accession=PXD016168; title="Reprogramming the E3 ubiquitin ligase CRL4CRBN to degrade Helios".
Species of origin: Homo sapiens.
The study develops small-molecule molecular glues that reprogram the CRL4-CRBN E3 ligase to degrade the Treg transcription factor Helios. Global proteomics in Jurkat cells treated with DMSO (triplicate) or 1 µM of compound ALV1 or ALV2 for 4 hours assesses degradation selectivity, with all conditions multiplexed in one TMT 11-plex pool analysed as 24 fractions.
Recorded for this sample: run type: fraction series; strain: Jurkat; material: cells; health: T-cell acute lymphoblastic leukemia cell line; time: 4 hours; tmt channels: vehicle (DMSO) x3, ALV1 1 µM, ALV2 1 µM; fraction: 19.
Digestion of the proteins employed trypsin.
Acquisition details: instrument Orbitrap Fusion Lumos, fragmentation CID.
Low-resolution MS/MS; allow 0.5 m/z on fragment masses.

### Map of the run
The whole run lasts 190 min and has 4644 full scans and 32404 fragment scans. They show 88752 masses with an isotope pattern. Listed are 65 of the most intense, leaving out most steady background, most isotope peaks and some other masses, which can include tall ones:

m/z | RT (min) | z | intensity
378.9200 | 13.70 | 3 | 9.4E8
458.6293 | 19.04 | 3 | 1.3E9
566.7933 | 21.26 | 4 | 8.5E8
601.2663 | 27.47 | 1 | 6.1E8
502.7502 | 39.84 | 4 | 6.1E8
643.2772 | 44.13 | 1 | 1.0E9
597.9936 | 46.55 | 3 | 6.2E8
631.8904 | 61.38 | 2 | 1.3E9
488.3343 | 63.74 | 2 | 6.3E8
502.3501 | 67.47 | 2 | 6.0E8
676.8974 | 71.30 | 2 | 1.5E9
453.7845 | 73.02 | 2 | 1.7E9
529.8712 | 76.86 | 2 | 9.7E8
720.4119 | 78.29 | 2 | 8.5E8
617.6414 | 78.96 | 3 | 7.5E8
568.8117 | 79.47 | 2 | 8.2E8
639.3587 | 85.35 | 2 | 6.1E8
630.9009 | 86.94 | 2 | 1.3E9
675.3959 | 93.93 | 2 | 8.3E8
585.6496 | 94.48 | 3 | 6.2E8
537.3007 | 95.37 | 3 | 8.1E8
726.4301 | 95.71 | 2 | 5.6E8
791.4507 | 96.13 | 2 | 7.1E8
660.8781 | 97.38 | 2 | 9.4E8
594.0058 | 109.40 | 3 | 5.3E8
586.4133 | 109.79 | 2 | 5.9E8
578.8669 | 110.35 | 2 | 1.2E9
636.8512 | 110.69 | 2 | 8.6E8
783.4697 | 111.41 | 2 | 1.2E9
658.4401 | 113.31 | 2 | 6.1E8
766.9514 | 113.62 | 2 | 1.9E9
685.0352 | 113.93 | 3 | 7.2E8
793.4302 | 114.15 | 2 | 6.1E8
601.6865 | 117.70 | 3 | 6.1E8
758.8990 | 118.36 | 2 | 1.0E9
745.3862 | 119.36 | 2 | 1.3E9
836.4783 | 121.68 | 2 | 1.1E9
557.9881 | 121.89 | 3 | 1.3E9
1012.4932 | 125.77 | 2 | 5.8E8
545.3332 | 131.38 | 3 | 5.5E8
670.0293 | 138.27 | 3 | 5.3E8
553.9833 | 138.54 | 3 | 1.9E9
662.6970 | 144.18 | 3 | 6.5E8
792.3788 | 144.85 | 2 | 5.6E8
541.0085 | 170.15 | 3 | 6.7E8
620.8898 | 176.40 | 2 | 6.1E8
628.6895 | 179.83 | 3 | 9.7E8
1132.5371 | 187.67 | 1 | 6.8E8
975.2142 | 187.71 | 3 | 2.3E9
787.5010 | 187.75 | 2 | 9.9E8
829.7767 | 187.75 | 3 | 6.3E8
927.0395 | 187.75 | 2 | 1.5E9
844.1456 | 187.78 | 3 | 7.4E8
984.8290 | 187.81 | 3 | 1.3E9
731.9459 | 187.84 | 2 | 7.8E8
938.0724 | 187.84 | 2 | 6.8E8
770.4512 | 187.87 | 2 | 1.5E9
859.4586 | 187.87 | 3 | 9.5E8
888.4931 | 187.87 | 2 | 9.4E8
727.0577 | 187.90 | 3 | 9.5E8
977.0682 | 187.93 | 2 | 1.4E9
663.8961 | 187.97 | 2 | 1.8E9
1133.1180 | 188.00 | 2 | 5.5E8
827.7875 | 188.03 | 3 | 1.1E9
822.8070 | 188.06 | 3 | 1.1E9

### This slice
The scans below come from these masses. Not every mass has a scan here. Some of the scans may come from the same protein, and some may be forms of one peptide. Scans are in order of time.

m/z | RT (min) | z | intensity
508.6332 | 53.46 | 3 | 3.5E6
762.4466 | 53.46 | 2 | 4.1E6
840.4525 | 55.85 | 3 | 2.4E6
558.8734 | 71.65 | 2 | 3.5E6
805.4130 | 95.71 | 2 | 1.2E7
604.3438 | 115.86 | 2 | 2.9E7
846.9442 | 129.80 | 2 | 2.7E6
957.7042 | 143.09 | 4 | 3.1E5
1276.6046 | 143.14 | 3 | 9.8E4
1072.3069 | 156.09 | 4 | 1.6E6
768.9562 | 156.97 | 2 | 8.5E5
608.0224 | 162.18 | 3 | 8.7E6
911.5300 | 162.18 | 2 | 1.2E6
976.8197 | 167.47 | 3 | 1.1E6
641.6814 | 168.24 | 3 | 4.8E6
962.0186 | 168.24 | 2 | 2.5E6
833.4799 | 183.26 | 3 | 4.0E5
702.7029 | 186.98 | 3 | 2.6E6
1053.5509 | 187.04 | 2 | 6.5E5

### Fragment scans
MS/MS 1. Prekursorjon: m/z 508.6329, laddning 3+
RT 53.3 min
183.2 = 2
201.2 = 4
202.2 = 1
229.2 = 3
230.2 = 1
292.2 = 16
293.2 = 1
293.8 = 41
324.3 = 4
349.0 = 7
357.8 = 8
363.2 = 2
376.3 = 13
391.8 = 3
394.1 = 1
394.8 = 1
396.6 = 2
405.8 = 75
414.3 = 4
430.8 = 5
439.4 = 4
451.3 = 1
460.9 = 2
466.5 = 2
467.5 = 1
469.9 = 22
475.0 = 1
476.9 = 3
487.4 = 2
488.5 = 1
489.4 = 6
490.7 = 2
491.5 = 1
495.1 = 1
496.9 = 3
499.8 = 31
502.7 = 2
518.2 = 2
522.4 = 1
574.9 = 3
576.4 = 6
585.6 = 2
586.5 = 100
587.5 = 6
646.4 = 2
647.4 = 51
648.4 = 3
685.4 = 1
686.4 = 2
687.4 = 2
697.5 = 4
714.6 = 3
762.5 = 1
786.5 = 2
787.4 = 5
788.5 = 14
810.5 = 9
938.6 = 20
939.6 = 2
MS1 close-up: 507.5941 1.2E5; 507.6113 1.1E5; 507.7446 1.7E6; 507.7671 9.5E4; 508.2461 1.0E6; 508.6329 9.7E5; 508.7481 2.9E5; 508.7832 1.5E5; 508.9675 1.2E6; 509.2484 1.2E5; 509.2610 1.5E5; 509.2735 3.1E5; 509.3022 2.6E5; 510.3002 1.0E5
Assignments:
376.3: y1
489.4: y2
586.5: y3
293.8: y3++
714.6: y4
357.8: y4++
439.4: y5++
576.4: b4
647.4: b5
324.3: b5++
810.5: b6
405.8: b6++
938.6: b7
469.9: b7++
574.9: b9++
697.5: y4-NH3
587.5: y3 iso1
648.4: b5 iso1
939.6: b7 iso1
Proposed sequence: [+229.1629]-SSTAAYQPIK[+229.1629] - 99%

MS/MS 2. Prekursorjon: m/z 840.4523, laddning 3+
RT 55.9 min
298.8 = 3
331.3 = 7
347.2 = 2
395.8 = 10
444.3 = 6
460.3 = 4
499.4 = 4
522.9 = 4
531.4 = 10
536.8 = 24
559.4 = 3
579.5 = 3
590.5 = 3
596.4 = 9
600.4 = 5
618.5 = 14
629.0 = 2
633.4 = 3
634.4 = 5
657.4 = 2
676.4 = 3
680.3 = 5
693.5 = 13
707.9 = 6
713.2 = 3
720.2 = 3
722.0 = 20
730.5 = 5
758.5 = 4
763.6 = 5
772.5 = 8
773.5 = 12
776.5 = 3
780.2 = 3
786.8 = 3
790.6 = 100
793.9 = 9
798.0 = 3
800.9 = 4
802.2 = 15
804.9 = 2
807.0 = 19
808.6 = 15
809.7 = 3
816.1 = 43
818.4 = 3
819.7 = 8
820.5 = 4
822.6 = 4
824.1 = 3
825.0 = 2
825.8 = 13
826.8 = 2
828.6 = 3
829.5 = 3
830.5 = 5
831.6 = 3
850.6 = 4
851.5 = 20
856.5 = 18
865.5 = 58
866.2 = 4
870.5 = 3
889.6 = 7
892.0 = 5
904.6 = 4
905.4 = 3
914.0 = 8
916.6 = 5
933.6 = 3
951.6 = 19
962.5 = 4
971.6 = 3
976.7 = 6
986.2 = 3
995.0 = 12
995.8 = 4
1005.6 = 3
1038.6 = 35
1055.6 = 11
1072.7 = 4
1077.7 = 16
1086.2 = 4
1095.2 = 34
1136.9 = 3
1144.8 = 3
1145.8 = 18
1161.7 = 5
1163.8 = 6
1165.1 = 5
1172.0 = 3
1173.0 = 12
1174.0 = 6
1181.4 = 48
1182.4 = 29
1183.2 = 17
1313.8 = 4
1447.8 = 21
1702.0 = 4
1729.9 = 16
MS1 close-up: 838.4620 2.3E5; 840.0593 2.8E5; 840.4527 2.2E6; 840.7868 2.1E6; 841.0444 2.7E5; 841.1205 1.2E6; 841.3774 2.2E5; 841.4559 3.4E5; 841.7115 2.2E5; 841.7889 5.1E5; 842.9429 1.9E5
Assignments:
499.4: y5
596.4: y6
298.8: y6++
693.5: y7
790.6: y8
395.8: y8++
889.6: y9
976.7: y10
1077.7: y11
1447.8: y15
951.6: y19++
995.0: y20++
1038.6: y21++
444.3: b2
531.4: b3
618.5: b4
916.6: b7
1072.7: b8
536.8: b8++
1313.8: b11
657.4: b11++
722.0: b12++
816.1: b14++
1729.9: b15
865.5: b15++
914.0: b16++
962.5: b17++
1144.8: b21++
1173.0: b22++
773.5: y8-NH3
600.4: b4-H2O
1055.6: b8-NH3
807.0: b14-H2O++
856.5: b15-H2O++
772.5: b13++ or y8-H2O
1095.2: y22++ or b20++
Proposed sequence: [+229.1629]-TLSSPSNRPSGETSVPPPPAVGR - 99%

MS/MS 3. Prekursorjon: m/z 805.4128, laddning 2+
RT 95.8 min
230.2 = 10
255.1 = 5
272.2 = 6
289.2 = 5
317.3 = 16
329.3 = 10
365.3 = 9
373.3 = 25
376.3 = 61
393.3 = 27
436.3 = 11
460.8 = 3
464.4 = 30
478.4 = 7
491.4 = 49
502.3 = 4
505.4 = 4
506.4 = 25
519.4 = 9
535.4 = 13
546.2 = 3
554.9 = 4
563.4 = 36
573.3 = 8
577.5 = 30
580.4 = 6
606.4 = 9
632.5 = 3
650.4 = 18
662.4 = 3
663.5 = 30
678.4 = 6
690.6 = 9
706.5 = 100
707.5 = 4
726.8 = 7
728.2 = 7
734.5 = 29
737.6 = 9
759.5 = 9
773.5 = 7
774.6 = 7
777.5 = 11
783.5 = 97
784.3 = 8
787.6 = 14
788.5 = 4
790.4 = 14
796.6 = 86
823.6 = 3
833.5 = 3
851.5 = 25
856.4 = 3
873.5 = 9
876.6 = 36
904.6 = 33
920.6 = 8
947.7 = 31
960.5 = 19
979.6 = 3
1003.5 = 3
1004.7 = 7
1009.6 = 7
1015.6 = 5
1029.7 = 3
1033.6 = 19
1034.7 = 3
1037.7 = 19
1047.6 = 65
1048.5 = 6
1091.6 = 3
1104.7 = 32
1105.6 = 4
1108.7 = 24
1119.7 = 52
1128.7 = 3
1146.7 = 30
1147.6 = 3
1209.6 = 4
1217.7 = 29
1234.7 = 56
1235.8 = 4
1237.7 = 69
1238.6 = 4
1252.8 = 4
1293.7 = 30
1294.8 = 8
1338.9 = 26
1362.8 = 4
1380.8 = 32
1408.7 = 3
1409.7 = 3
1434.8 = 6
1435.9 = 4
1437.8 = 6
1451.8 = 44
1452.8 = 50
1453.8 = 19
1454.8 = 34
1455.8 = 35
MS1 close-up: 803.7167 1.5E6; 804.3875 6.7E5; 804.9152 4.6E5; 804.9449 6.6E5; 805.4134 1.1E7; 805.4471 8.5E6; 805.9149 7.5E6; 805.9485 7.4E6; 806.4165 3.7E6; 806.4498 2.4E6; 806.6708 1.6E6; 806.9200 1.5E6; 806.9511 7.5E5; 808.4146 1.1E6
Assignments:
272.2: y2
373.3: y3
502.3: y4
573.3: y5
759.5: y6
873.5: y7
960.5: y8
1047.6: y9
1146.7: y10
1293.7: y11
317.3: b1
464.4: b2
563.4: b3
650.4: b4
737.6: b5
851.5: b6
1037.7: b7
1108.7: b8
1237.7: b9
1338.9: b10
856.4: y7-NH3
1029.7: y9-H2O
1128.7: y10-H2O
632.5: b4-H2O
833.5: b6-H2O
1091.6: b8-NH3
289.2: a1
436.3: a2
535.4: a3
823.6: a6
1009.6: a7
796.6: precursor-H2O++
1048.5: y9 iso1
1147.6: y10 iso1
1238.6: b9 iso1
1294.8: y11 iso1
Proposed sequence: [+229.1629]-SFVSSNWAETPR - 99%

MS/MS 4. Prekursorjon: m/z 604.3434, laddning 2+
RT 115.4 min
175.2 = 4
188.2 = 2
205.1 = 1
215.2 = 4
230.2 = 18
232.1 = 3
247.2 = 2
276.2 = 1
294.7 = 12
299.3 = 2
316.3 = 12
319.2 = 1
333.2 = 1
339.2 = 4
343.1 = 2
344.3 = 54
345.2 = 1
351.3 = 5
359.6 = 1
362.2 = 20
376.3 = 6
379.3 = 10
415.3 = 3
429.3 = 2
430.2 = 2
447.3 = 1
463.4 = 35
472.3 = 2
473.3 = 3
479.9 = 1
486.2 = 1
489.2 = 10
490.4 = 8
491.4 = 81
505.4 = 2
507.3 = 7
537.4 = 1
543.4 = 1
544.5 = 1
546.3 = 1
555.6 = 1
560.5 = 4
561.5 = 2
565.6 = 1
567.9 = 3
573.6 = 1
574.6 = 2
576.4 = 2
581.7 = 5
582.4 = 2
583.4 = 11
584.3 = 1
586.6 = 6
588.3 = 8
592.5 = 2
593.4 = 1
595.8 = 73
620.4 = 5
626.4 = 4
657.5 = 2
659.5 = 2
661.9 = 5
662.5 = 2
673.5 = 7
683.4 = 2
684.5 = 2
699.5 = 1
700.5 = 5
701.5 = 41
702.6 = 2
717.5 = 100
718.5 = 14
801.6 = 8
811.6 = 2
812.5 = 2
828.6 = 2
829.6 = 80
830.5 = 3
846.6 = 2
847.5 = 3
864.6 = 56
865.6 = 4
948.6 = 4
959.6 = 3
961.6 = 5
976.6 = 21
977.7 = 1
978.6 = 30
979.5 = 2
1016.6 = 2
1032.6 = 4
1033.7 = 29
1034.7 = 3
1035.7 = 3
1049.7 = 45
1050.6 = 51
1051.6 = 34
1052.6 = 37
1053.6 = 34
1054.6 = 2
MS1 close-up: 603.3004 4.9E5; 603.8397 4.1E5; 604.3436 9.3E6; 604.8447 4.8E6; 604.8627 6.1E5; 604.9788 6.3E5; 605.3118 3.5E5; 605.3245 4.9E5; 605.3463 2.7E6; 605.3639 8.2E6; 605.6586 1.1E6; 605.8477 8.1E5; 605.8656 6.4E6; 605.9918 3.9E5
Assignments:
175.2: y1
232.1: y2
379.3: y3
507.3: y4
620.4: y5
717.5: y6
864.6: y7
344.3: b1
491.4: b2
588.3: b3
701.5: b4
829.6: b5
976.6: b6
1033.7: b7
215.2: y2-NH3
362.2: y3-NH3
700.5: y6-NH3
847.5: y7-NH3
473.3: b2-H2O
812.5: b5-NH3
959.6: b6-NH3
316.3: a1
463.4: a2
560.5: a3
673.5: a4
801.6: a5
948.6: a6
595.8: precursor-H2O++
702.6: b4 iso1
718.5: y6 iso1
830.5: b5 iso1
865.6: y7 iso1
977.7: b6 iso1
1034.7: b7 iso1
Proposed sequence: [+229.1629]-NFPLQFGR - 99%

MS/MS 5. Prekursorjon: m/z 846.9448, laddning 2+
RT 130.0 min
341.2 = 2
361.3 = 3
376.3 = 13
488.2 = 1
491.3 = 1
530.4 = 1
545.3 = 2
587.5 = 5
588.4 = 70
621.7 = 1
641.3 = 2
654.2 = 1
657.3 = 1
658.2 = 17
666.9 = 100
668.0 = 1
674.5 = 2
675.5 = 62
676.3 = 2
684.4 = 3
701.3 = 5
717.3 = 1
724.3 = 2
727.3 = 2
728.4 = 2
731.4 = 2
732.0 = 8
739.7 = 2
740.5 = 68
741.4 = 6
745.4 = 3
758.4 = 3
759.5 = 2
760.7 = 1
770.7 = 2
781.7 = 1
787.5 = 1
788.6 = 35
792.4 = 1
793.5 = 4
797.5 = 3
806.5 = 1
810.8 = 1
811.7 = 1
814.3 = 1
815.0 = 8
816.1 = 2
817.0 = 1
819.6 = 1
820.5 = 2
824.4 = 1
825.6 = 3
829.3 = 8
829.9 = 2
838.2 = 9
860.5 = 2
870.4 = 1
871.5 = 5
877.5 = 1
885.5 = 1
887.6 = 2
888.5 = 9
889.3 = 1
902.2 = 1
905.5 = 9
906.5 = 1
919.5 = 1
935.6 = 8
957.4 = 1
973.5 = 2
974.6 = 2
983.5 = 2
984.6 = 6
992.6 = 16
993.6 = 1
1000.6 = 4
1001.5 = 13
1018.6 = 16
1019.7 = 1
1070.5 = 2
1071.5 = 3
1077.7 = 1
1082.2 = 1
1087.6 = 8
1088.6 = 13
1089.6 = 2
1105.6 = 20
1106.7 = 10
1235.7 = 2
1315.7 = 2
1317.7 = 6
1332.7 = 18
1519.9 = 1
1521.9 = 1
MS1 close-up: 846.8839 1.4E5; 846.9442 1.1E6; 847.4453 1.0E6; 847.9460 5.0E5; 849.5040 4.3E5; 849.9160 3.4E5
Assignments:
376.3: y1
588.4: y3
675.5: y4
788.6: y5
935.6: y6
992.6: y7
1106.7: y8
1235.7: y9
1332.7: y10
666.9: y10++
797.5: y12++
361.3: b3
587.5: b5
701.3: b6
758.4: b7
905.5: b8
1018.6: b9
1105.6: b10
1317.7: b12
731.4: y11-H2O++
684.4: b6-NH3
888.5: b8-NH3
1000.6: b9-H2O
1001.5: b9-NH3
1087.6: b10-H2O
1088.6: b10-NH3
740.5: y11++ or b7-H2O
838.2: precursor-H2O++
676.3: y4 iso1
759.5: b7 iso1
889.3: b8-NH3 iso1
906.5: b8 iso1
993.6: y7 iso1
1019.7: b9 iso1
1089.6: b10-NH3 iso1
Proposed sequence: VNFPENGFLSPDK[+229.1629] - 99%

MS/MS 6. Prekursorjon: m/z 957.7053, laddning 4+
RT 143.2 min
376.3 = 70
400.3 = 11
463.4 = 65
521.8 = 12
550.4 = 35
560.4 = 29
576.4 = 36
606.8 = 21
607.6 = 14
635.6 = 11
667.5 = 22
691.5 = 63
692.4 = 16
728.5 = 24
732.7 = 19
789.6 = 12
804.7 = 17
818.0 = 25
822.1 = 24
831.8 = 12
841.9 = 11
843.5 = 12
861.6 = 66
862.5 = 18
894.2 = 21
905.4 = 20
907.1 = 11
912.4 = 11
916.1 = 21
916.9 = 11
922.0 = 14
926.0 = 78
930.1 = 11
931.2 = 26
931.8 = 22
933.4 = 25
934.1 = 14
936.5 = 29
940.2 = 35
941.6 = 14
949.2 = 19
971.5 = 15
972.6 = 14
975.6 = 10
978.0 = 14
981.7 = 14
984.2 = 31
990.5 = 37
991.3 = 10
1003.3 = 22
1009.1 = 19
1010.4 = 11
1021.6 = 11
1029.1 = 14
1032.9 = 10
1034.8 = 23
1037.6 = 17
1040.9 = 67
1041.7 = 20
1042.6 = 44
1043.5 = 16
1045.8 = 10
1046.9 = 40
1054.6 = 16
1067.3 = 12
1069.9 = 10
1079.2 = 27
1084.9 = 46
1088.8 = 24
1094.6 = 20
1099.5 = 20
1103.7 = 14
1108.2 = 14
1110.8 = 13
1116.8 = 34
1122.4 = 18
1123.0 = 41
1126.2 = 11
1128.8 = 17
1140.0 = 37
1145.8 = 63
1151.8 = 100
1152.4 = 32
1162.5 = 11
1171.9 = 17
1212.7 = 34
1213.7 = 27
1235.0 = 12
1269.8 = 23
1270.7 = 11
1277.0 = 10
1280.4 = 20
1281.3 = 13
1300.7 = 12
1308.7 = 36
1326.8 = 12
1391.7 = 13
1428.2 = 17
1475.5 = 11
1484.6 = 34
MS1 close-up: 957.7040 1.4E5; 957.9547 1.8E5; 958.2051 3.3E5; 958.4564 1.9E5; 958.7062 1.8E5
Assignments:
376.3: y1
463.4: y2
576.4: y3
691.5: y4
804.7: y5
861.6: y6
1103.7: y8
789.6: y12++
990.5: y17++
1040.9: y18++
1084.9: y19++
1280.4: y23++
400.3: b2
560.4: b3
728.5: b5
971.5: b8
1042.6: b9
1099.5: b10
1212.7: b11
1269.8: b12
1326.8: b13
1126.2: b23++
1484.6: b29++
843.5: y6-H2O
916.1: b18-H2O++
1145.8: b24-H2O++
1308.7: y24++ or b13-H2O
692.4: y4 iso1
862.5: y6 iso1
1043.5: b9 iso1
1213.7: b11 iso1
1270.7: b12 iso1
Proposed sequence: [+229.1629]-AVC[+57.0215]PAGGEAGLGGC[+57.0215]SSSTNGSSGGC[+57.0215]EQELGLDLSK[+229.1629] - 99%

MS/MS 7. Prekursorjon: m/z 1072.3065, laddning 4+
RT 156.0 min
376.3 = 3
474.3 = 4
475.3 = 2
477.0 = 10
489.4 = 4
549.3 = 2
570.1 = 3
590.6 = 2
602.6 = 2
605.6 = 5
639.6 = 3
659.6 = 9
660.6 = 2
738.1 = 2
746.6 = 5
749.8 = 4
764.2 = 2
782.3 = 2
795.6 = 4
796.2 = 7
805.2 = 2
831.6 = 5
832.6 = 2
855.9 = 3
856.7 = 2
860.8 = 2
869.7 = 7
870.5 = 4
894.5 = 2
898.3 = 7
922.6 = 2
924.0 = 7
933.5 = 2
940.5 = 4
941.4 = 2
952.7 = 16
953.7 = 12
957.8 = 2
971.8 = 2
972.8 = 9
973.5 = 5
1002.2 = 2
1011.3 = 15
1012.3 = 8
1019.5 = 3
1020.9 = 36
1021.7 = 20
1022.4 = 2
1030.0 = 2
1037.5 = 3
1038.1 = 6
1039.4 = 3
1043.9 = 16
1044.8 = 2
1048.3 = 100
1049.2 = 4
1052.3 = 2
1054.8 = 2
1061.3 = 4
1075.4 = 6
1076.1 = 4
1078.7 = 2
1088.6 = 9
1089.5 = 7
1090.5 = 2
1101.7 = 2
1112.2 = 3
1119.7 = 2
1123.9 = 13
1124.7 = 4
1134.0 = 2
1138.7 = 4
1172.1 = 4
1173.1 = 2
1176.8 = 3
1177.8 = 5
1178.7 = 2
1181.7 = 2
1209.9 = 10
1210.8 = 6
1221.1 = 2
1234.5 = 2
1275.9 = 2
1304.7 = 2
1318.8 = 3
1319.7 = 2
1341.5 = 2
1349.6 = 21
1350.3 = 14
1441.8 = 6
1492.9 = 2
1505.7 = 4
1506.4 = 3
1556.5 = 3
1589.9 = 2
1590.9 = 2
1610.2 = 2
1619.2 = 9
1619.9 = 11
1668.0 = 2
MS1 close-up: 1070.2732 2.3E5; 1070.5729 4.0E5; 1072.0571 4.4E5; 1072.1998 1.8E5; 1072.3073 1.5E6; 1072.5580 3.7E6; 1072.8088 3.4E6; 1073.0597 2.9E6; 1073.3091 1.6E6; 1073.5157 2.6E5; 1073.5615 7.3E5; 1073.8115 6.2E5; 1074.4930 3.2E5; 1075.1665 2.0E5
Assignments:
376.3: y1
489.4: y2
602.6: y3
659.6: y4
855.9: y6
952.7: y7
477.0: y7++
1176.8: y9
1589.9: y13
972.8: y16++
474.3: b2
831.6: b3
1138.7: b6
1209.9: b7
1011.3: b16++
1123.9: b18++
1349.6: b22++
590.6: y10-H3PO4++
746.6: y13-H3PO4++
1341.5: y24-H3PO4++
1619.2: b28-H3PO4++
1020.9: y18-H3PO4++ or y17++
660.6: y4 iso1
832.6: b3 iso1
856.7: y6 iso1
953.7: y7 iso1
1210.8: b7 iso1
1590.9: y13 iso1
Proposed sequence: [+229.1629]-EDK[+229.1629]PPLAPSGGTEGPEQPPPPC[+57.0215]PSQTGS[+79.9663]PPVGLIK[+229.1629] - 90%

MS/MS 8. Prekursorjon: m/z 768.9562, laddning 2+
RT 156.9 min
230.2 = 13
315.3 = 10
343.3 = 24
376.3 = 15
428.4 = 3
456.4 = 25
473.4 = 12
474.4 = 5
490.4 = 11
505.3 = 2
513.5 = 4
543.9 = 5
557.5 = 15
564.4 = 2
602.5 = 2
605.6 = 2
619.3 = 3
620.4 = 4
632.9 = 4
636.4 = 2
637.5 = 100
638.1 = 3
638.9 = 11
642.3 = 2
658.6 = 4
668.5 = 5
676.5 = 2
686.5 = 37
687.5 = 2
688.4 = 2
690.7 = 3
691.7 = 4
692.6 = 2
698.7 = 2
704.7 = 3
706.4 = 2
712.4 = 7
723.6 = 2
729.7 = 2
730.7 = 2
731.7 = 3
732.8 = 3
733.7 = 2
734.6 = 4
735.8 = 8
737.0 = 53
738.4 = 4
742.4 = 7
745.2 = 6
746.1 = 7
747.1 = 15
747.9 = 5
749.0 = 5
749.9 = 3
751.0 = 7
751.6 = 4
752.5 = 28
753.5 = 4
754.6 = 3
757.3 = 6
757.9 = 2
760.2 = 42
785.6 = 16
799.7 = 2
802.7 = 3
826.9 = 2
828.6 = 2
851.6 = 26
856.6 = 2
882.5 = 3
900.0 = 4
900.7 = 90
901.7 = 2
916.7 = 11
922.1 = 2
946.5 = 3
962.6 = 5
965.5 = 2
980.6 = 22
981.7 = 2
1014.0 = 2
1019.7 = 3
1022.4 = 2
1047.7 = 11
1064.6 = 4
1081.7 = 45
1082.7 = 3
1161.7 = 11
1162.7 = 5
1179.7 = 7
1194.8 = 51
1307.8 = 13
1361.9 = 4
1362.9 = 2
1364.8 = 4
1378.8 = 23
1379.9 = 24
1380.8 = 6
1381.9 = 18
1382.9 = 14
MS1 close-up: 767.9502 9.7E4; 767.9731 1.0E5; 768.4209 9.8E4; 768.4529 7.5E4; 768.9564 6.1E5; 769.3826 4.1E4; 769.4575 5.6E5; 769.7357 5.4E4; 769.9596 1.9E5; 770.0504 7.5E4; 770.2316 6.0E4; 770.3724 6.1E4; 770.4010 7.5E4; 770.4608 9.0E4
Assignments:
376.3: y1
490.4: y2
637.5: y3
752.5: y4
851.6: y5
980.6: y6
1081.7: y7
1194.8: y8
343.3: b1
456.4: b2
557.5: b3
686.5: b4
785.6: b5
900.7: b6
1047.7: b7
1161.7: b8
473.4: y2-NH3
620.4: y3-NH3
734.6: y4-H2O
962.6: y6-H2O
1064.6: y7-NH3
668.5: b4-H2O
882.5: b6-H2O
315.3: a1
428.4: a2
658.6: a4
1019.7: a7
760.2: precursor-H2O++
687.5: b4 iso1
753.5: y4 iso1
901.7: b6 iso1
981.7: y6 iso1
1082.7: y7 iso1
1162.7: b8 iso1
Proposed sequence: [+229.1629]-LLTEVDFNK[+229.1629] - 99%

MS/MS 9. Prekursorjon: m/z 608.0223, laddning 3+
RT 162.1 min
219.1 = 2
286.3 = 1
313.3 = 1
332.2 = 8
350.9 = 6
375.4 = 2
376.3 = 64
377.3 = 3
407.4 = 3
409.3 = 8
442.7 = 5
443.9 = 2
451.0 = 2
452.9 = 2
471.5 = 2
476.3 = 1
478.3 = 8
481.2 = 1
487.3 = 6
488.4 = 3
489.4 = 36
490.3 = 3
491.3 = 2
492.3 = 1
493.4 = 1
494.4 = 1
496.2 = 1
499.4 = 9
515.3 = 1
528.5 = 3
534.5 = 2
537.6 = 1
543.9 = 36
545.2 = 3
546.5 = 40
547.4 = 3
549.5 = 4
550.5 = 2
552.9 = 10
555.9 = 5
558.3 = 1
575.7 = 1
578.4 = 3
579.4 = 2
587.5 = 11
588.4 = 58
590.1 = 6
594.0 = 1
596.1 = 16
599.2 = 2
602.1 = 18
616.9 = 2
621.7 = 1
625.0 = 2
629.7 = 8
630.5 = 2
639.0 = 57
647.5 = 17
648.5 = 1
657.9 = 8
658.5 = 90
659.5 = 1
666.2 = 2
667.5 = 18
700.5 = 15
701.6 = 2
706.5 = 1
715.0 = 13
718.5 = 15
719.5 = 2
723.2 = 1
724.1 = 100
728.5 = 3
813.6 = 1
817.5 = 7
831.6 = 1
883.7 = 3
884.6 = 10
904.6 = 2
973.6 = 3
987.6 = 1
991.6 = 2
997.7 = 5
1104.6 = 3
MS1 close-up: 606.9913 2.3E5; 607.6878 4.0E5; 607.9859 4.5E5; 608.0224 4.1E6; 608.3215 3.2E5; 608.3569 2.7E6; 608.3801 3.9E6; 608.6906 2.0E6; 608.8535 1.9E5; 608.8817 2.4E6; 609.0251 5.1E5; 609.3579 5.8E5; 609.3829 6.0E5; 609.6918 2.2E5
Assignments:
376.3: y1
489.4: y2
546.5: y3
647.5: y4
718.5: y5
817.5: b6
409.3: b6++
904.6: b7
1104.6: b9
588.4: b10++
639.0: b11++
667.5: b12++
724.1: b13++
528.5: y3-H2O
700.5: y5-H2O
973.6: b8-H2O
487.3: b8-H2O++
658.5: b12-H2O++
715.0: b13-H2O++
543.9: b9-H2O++ or y9-H2O++
552.9: y9++ or b9++
602.1: precursor-H2O+++
377.3: y1 iso1
490.3: y2 iso1
547.4: y3 iso1
648.5: y4 iso1
719.5: y5 iso1
Proposed sequence: [+229.1629]-C[+57.0215]GSALVSSLATGLK[+229.1629] - 99%

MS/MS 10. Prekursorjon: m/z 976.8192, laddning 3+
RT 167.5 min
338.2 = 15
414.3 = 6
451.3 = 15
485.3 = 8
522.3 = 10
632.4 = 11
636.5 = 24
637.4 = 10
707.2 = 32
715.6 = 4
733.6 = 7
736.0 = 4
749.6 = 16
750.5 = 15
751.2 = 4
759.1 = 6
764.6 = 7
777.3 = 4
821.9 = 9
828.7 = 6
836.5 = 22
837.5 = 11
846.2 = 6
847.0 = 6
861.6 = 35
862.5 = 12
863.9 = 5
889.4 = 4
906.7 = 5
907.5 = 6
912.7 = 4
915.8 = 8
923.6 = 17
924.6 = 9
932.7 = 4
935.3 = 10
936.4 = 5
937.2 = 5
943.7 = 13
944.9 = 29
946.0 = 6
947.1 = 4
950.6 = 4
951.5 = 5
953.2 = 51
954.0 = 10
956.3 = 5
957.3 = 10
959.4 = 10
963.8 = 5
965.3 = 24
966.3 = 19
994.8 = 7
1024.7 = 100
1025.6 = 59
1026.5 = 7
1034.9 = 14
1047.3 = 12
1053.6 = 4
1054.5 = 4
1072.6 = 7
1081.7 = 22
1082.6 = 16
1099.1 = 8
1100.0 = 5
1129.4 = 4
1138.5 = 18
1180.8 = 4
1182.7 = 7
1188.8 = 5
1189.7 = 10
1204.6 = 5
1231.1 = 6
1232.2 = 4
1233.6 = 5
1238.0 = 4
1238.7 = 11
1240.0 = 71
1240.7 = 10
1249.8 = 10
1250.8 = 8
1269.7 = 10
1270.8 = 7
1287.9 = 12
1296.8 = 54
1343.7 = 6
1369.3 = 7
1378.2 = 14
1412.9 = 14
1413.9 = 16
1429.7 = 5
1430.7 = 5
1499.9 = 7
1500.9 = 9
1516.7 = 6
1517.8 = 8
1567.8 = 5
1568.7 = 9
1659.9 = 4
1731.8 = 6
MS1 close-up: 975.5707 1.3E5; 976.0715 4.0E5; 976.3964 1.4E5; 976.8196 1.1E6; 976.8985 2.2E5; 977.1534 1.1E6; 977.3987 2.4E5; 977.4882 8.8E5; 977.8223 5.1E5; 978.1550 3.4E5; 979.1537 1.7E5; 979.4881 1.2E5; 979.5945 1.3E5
Assignments:
338.2: y2
451.3: y3
522.3: y4
636.5: y5
749.6: y6
836.5: y7
923.6: y8
1081.7: y10
1182.7: y11
1269.7: y12
1429.7: y13
1516.7: y14
759.1: y14++
953.2: y17++
1034.9: y18++
414.3: b2
485.3: b3
632.4: b4
733.6: b5
861.6: b6
1024.7: b7
1249.8: b9
1412.9: b10
1499.9: b11
1659.9: b12
1047.3: b17++
1240.0: b21++
915.8: b14-H2O++
637.4: y5 iso1
837.5: y7 iso1
862.5: b6 iso1
1025.6: b7 iso1
1082.6: y10 iso1
1250.8: b9 iso1
1270.8: y12 iso1
1413.9: b10 iso1
1430.7: y13 iso1
Proposed sequence: [+229.1629]-AIAFTQYPQYSC[+57.0215]STTGSSLNAIYR - 99%

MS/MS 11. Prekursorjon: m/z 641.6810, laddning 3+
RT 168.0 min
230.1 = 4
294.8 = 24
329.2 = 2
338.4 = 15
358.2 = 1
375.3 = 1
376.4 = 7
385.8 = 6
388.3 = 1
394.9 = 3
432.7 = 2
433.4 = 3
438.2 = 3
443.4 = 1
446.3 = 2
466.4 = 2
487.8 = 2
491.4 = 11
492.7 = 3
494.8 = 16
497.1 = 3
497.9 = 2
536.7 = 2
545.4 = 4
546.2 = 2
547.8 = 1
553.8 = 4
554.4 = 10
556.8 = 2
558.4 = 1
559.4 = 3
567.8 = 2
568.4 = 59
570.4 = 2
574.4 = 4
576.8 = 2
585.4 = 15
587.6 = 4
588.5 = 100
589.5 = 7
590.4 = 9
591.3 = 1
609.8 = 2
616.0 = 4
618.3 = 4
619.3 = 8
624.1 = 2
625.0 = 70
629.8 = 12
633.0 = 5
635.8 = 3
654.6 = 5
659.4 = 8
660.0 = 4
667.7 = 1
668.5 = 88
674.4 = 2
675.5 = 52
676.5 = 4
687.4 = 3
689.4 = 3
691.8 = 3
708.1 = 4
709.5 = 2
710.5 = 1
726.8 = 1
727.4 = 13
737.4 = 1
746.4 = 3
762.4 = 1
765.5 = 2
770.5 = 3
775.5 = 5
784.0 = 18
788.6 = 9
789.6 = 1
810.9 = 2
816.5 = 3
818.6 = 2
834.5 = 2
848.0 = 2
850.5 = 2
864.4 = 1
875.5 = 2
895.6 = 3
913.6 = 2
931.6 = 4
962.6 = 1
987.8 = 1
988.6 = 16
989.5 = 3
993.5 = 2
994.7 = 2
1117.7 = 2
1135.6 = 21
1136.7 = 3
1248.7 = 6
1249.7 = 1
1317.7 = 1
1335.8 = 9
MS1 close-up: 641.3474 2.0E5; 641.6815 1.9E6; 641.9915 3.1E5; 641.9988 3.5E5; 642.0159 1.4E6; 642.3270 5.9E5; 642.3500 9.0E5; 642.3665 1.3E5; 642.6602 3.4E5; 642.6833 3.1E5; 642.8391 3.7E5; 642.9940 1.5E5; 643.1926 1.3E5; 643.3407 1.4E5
Compared with scan 5, this peptide measures about 230.15 Da heavier. Shared peaks include that scan's y1, y3, y4 and y5. Moved by the same mass: scan 5's b6 to 931.6, b7 to 988.6, b8 to 1135.6, b9 to 1248.7, b10 to 1335.8.
Assignments:
376.4: y1
491.4: y2
588.5: y3
294.8: y3++
675.5: y4
338.4: y4++
788.6: y5
394.9: y5++
497.1: y7++
554.4: y8++
619.3: y9++
329.2: b1
590.4: b3
687.4: b4
816.5: b5
931.6: b6
466.4: b6++
988.6: b7
494.8: b7++
1135.6: b8
568.4: b8++
1248.7: b9
625.0: b9++
1335.8: b10
668.5: b10++
770.5: y5-H2O
589.5: y3 iso1
591.3: b3 iso1
676.5: y4 iso1
789.6: y5 iso1
989.5: b7 iso1
1136.7: b8 iso1
1249.7: b9 iso1
Proposed sequence: [+229.1629]-VNFPEN[+0.9840]GFLSPDK[+229.1629] - 98%

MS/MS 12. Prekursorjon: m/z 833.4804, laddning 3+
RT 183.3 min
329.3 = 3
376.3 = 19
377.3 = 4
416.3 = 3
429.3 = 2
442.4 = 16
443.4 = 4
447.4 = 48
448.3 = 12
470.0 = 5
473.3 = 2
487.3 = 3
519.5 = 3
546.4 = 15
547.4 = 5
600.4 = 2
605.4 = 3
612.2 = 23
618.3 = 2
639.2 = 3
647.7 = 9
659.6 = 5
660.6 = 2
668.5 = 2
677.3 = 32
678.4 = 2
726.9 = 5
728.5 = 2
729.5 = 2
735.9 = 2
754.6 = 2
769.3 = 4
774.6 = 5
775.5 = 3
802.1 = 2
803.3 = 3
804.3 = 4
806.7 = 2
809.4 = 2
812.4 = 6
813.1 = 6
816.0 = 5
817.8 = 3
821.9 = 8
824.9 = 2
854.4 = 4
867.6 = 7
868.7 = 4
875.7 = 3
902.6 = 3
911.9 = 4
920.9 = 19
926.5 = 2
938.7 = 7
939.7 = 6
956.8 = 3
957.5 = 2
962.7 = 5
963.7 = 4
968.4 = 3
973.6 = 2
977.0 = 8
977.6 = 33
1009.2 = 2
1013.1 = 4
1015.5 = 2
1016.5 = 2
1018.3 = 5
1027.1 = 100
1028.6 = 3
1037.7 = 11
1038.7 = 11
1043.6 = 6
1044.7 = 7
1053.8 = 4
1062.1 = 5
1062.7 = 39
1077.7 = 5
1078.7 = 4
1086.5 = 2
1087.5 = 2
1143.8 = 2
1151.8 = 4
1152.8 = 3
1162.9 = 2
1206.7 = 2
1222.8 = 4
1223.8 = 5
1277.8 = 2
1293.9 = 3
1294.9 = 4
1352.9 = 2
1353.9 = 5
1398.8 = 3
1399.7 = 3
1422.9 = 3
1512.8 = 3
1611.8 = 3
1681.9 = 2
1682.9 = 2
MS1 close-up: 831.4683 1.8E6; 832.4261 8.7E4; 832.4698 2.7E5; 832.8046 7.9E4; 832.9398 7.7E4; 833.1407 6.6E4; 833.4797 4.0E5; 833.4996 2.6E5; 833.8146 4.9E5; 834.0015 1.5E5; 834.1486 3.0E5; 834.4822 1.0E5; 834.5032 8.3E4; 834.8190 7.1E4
Assignments:
376.3: y1
447.4: y2
546.4: y3
659.6: y4
774.6: y5
875.7: y6
962.7: y7
1077.7: y8
329.3: b1
442.4: b2
867.6: b6
938.7: b7
1037.7: b8
1151.8: b9
1222.8: b10
612.2: b10++
1293.9: b11
647.7: b11++
920.9: b16++
977.0: b17++
377.3: y1 iso1
443.4: b2 iso1
448.3: y2 iso1
547.4: y3 iso1
660.6: y4 iso1
775.5: y5 iso1
868.7: b6 iso1
1078.7: y8 iso1
1152.8: b9 iso1
Proposed sequence: [+229.1629]-VIPNTLAVNAAQDSTDLVAK[+229.1629] - 99%

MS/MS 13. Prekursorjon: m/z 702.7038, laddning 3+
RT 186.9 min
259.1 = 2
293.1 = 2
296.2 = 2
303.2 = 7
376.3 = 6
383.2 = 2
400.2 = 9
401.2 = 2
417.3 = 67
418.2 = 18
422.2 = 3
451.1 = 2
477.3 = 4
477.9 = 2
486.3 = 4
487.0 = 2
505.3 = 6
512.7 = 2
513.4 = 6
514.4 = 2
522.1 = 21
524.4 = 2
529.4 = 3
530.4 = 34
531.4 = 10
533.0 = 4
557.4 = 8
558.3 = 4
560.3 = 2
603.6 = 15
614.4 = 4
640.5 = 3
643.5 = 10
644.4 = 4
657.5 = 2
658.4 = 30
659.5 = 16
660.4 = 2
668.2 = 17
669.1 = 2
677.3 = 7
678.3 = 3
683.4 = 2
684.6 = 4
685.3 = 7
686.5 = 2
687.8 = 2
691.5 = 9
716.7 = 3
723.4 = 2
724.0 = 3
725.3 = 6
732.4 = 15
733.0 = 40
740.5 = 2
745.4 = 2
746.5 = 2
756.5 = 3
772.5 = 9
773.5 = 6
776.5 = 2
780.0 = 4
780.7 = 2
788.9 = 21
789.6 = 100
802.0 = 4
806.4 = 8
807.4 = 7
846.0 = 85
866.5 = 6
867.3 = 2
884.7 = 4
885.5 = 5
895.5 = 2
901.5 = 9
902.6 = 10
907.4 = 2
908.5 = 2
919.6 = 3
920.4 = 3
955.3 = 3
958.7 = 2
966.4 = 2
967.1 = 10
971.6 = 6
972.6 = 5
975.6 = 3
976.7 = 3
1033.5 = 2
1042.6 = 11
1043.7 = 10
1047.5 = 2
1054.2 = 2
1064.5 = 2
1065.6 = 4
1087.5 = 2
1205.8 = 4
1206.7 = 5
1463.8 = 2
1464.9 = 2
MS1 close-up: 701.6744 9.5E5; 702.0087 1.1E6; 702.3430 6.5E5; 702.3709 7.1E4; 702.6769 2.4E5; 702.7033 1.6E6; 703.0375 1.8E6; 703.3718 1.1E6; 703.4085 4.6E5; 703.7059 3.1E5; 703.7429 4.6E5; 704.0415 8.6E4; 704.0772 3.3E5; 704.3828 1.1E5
Assignments:
303.2: y2
417.3: y3
530.4: y4
643.5: y5
772.5: y6
901.5: y7
1064.5: y8
533.0: y8++
557.4: b3
658.4: b4
971.6: b7
1042.6: b8
522.1: b8++
1205.8: b9
603.6: b9++
668.2: b10++
1463.8: b11
732.4: b11++
788.9: b12++
902.6: b14++
400.2: y3-NH3
640.5: b4-H2O
780.0: b12-H2O++
529.4: a3
401.2: y3-NH3 iso1
418.2: y3 iso1
531.4: y4 iso1
558.3: b3 iso1
644.4: y5 iso1
659.5: b4 iso1
1464.9: b11 iso1
Proposed sequence: [+229.1629]-DVLTPSEAYEELLNQR - 99%

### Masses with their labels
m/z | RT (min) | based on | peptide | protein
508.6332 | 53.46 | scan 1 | [+229.1629]-SSTAAYQPIK[+229.1629] | BLM
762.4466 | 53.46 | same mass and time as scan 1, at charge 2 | [+229.1629]-SSTAAYQPIK[+229.1629] | BLM
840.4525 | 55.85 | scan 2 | [+229.1629]-TLSSPSNRPSGETSVPPPPAVGR | ATXN2L
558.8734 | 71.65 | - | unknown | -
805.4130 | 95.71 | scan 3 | [+229.1629]-SFVSSNWAETPR | BLM
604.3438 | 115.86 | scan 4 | [+229.1629]-NFPLQFGR | CWF19L1
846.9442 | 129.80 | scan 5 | VNFPENGFLSPDK[+229.1629] | DNAJA1
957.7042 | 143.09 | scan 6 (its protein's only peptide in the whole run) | [+229.1629]-AVC[+57.0215]PAGGEAGLGGC[+57.0215]SSSTNGSSGGC[+57.0215]EQELGLDLSK[+229.1629] | HIC2 (rests on one peptide)
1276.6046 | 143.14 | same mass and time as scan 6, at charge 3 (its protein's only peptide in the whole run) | [+229.1629]-AVC[+57.0215]PAGGEAGLGGC[+57.0215]SSSTNGSSGGC[+57.0215]EQELGLDLSK[+229.1629] | HIC2 (rests on one peptide)
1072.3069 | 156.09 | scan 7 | [+229.1629]-EDK[+229.1629]PPLAPSGGTEGPEQPPPPC[+57.0215]PSQTGS[+79.9663]PPVGLIK[+229.1629] | ATXN2L
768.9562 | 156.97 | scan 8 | [+229.1629]-LLTEVDFNK[+229.1629] | BLM
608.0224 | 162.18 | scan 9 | [+229.1629]-C[+57.0215]GSALVSSLATGLK[+229.1629] | CWF19L1
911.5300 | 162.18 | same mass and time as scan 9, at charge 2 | [+229.1629]-C[+57.0215]GSALVSSLATGLK[+229.1629] | CWF19L1
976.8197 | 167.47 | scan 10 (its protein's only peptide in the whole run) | [+229.1629]-AIAFTQYPQYSC[+57.0215]STTGSSLNAIYR | FECH (rests on one peptide)
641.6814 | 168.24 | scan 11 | [+229.1629]-VNFPEN[+0.9840]GFLSPDK[+229.1629] | DNAJA1
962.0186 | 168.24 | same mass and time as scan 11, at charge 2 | [+229.1629]-VNFPEN[+0.9840]GFLSPDK[+229.1629] | DNAJA1
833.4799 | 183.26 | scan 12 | [+229.1629]-VIPNTLAVNAAQDSTDLVAK[+229.1629] | TCP1
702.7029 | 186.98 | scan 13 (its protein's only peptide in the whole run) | [+229.1629]-DVLTPSEAYEELLNQR | CSPP1 (rests on one peptide)
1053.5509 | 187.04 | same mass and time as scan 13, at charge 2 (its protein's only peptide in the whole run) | [+229.1629]-DVLTPSEAYEELLNQR | CSPP1 (rests on one peptide)

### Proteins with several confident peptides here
- Scans 1, 3 and 8: 3 peptides of RecQ-like DNA helicase BLM (BLM, P54132). These scans cover residues 410-418, 499-510 and 579-588 of its 1417 residues.
- Scans 2 and 7: 2 peptides of Ataxin-2-like protein (ATXN2L, Q8WWM7). These scans cover residues 421-443 and 607-641 of its 1075 residues.
- Scans 4 and 9: 2 peptides of CWF19-like protein 1 (CWF19L1, Q69YN2). These scans cover residues 176-189 and 484-491 of its 538 residues.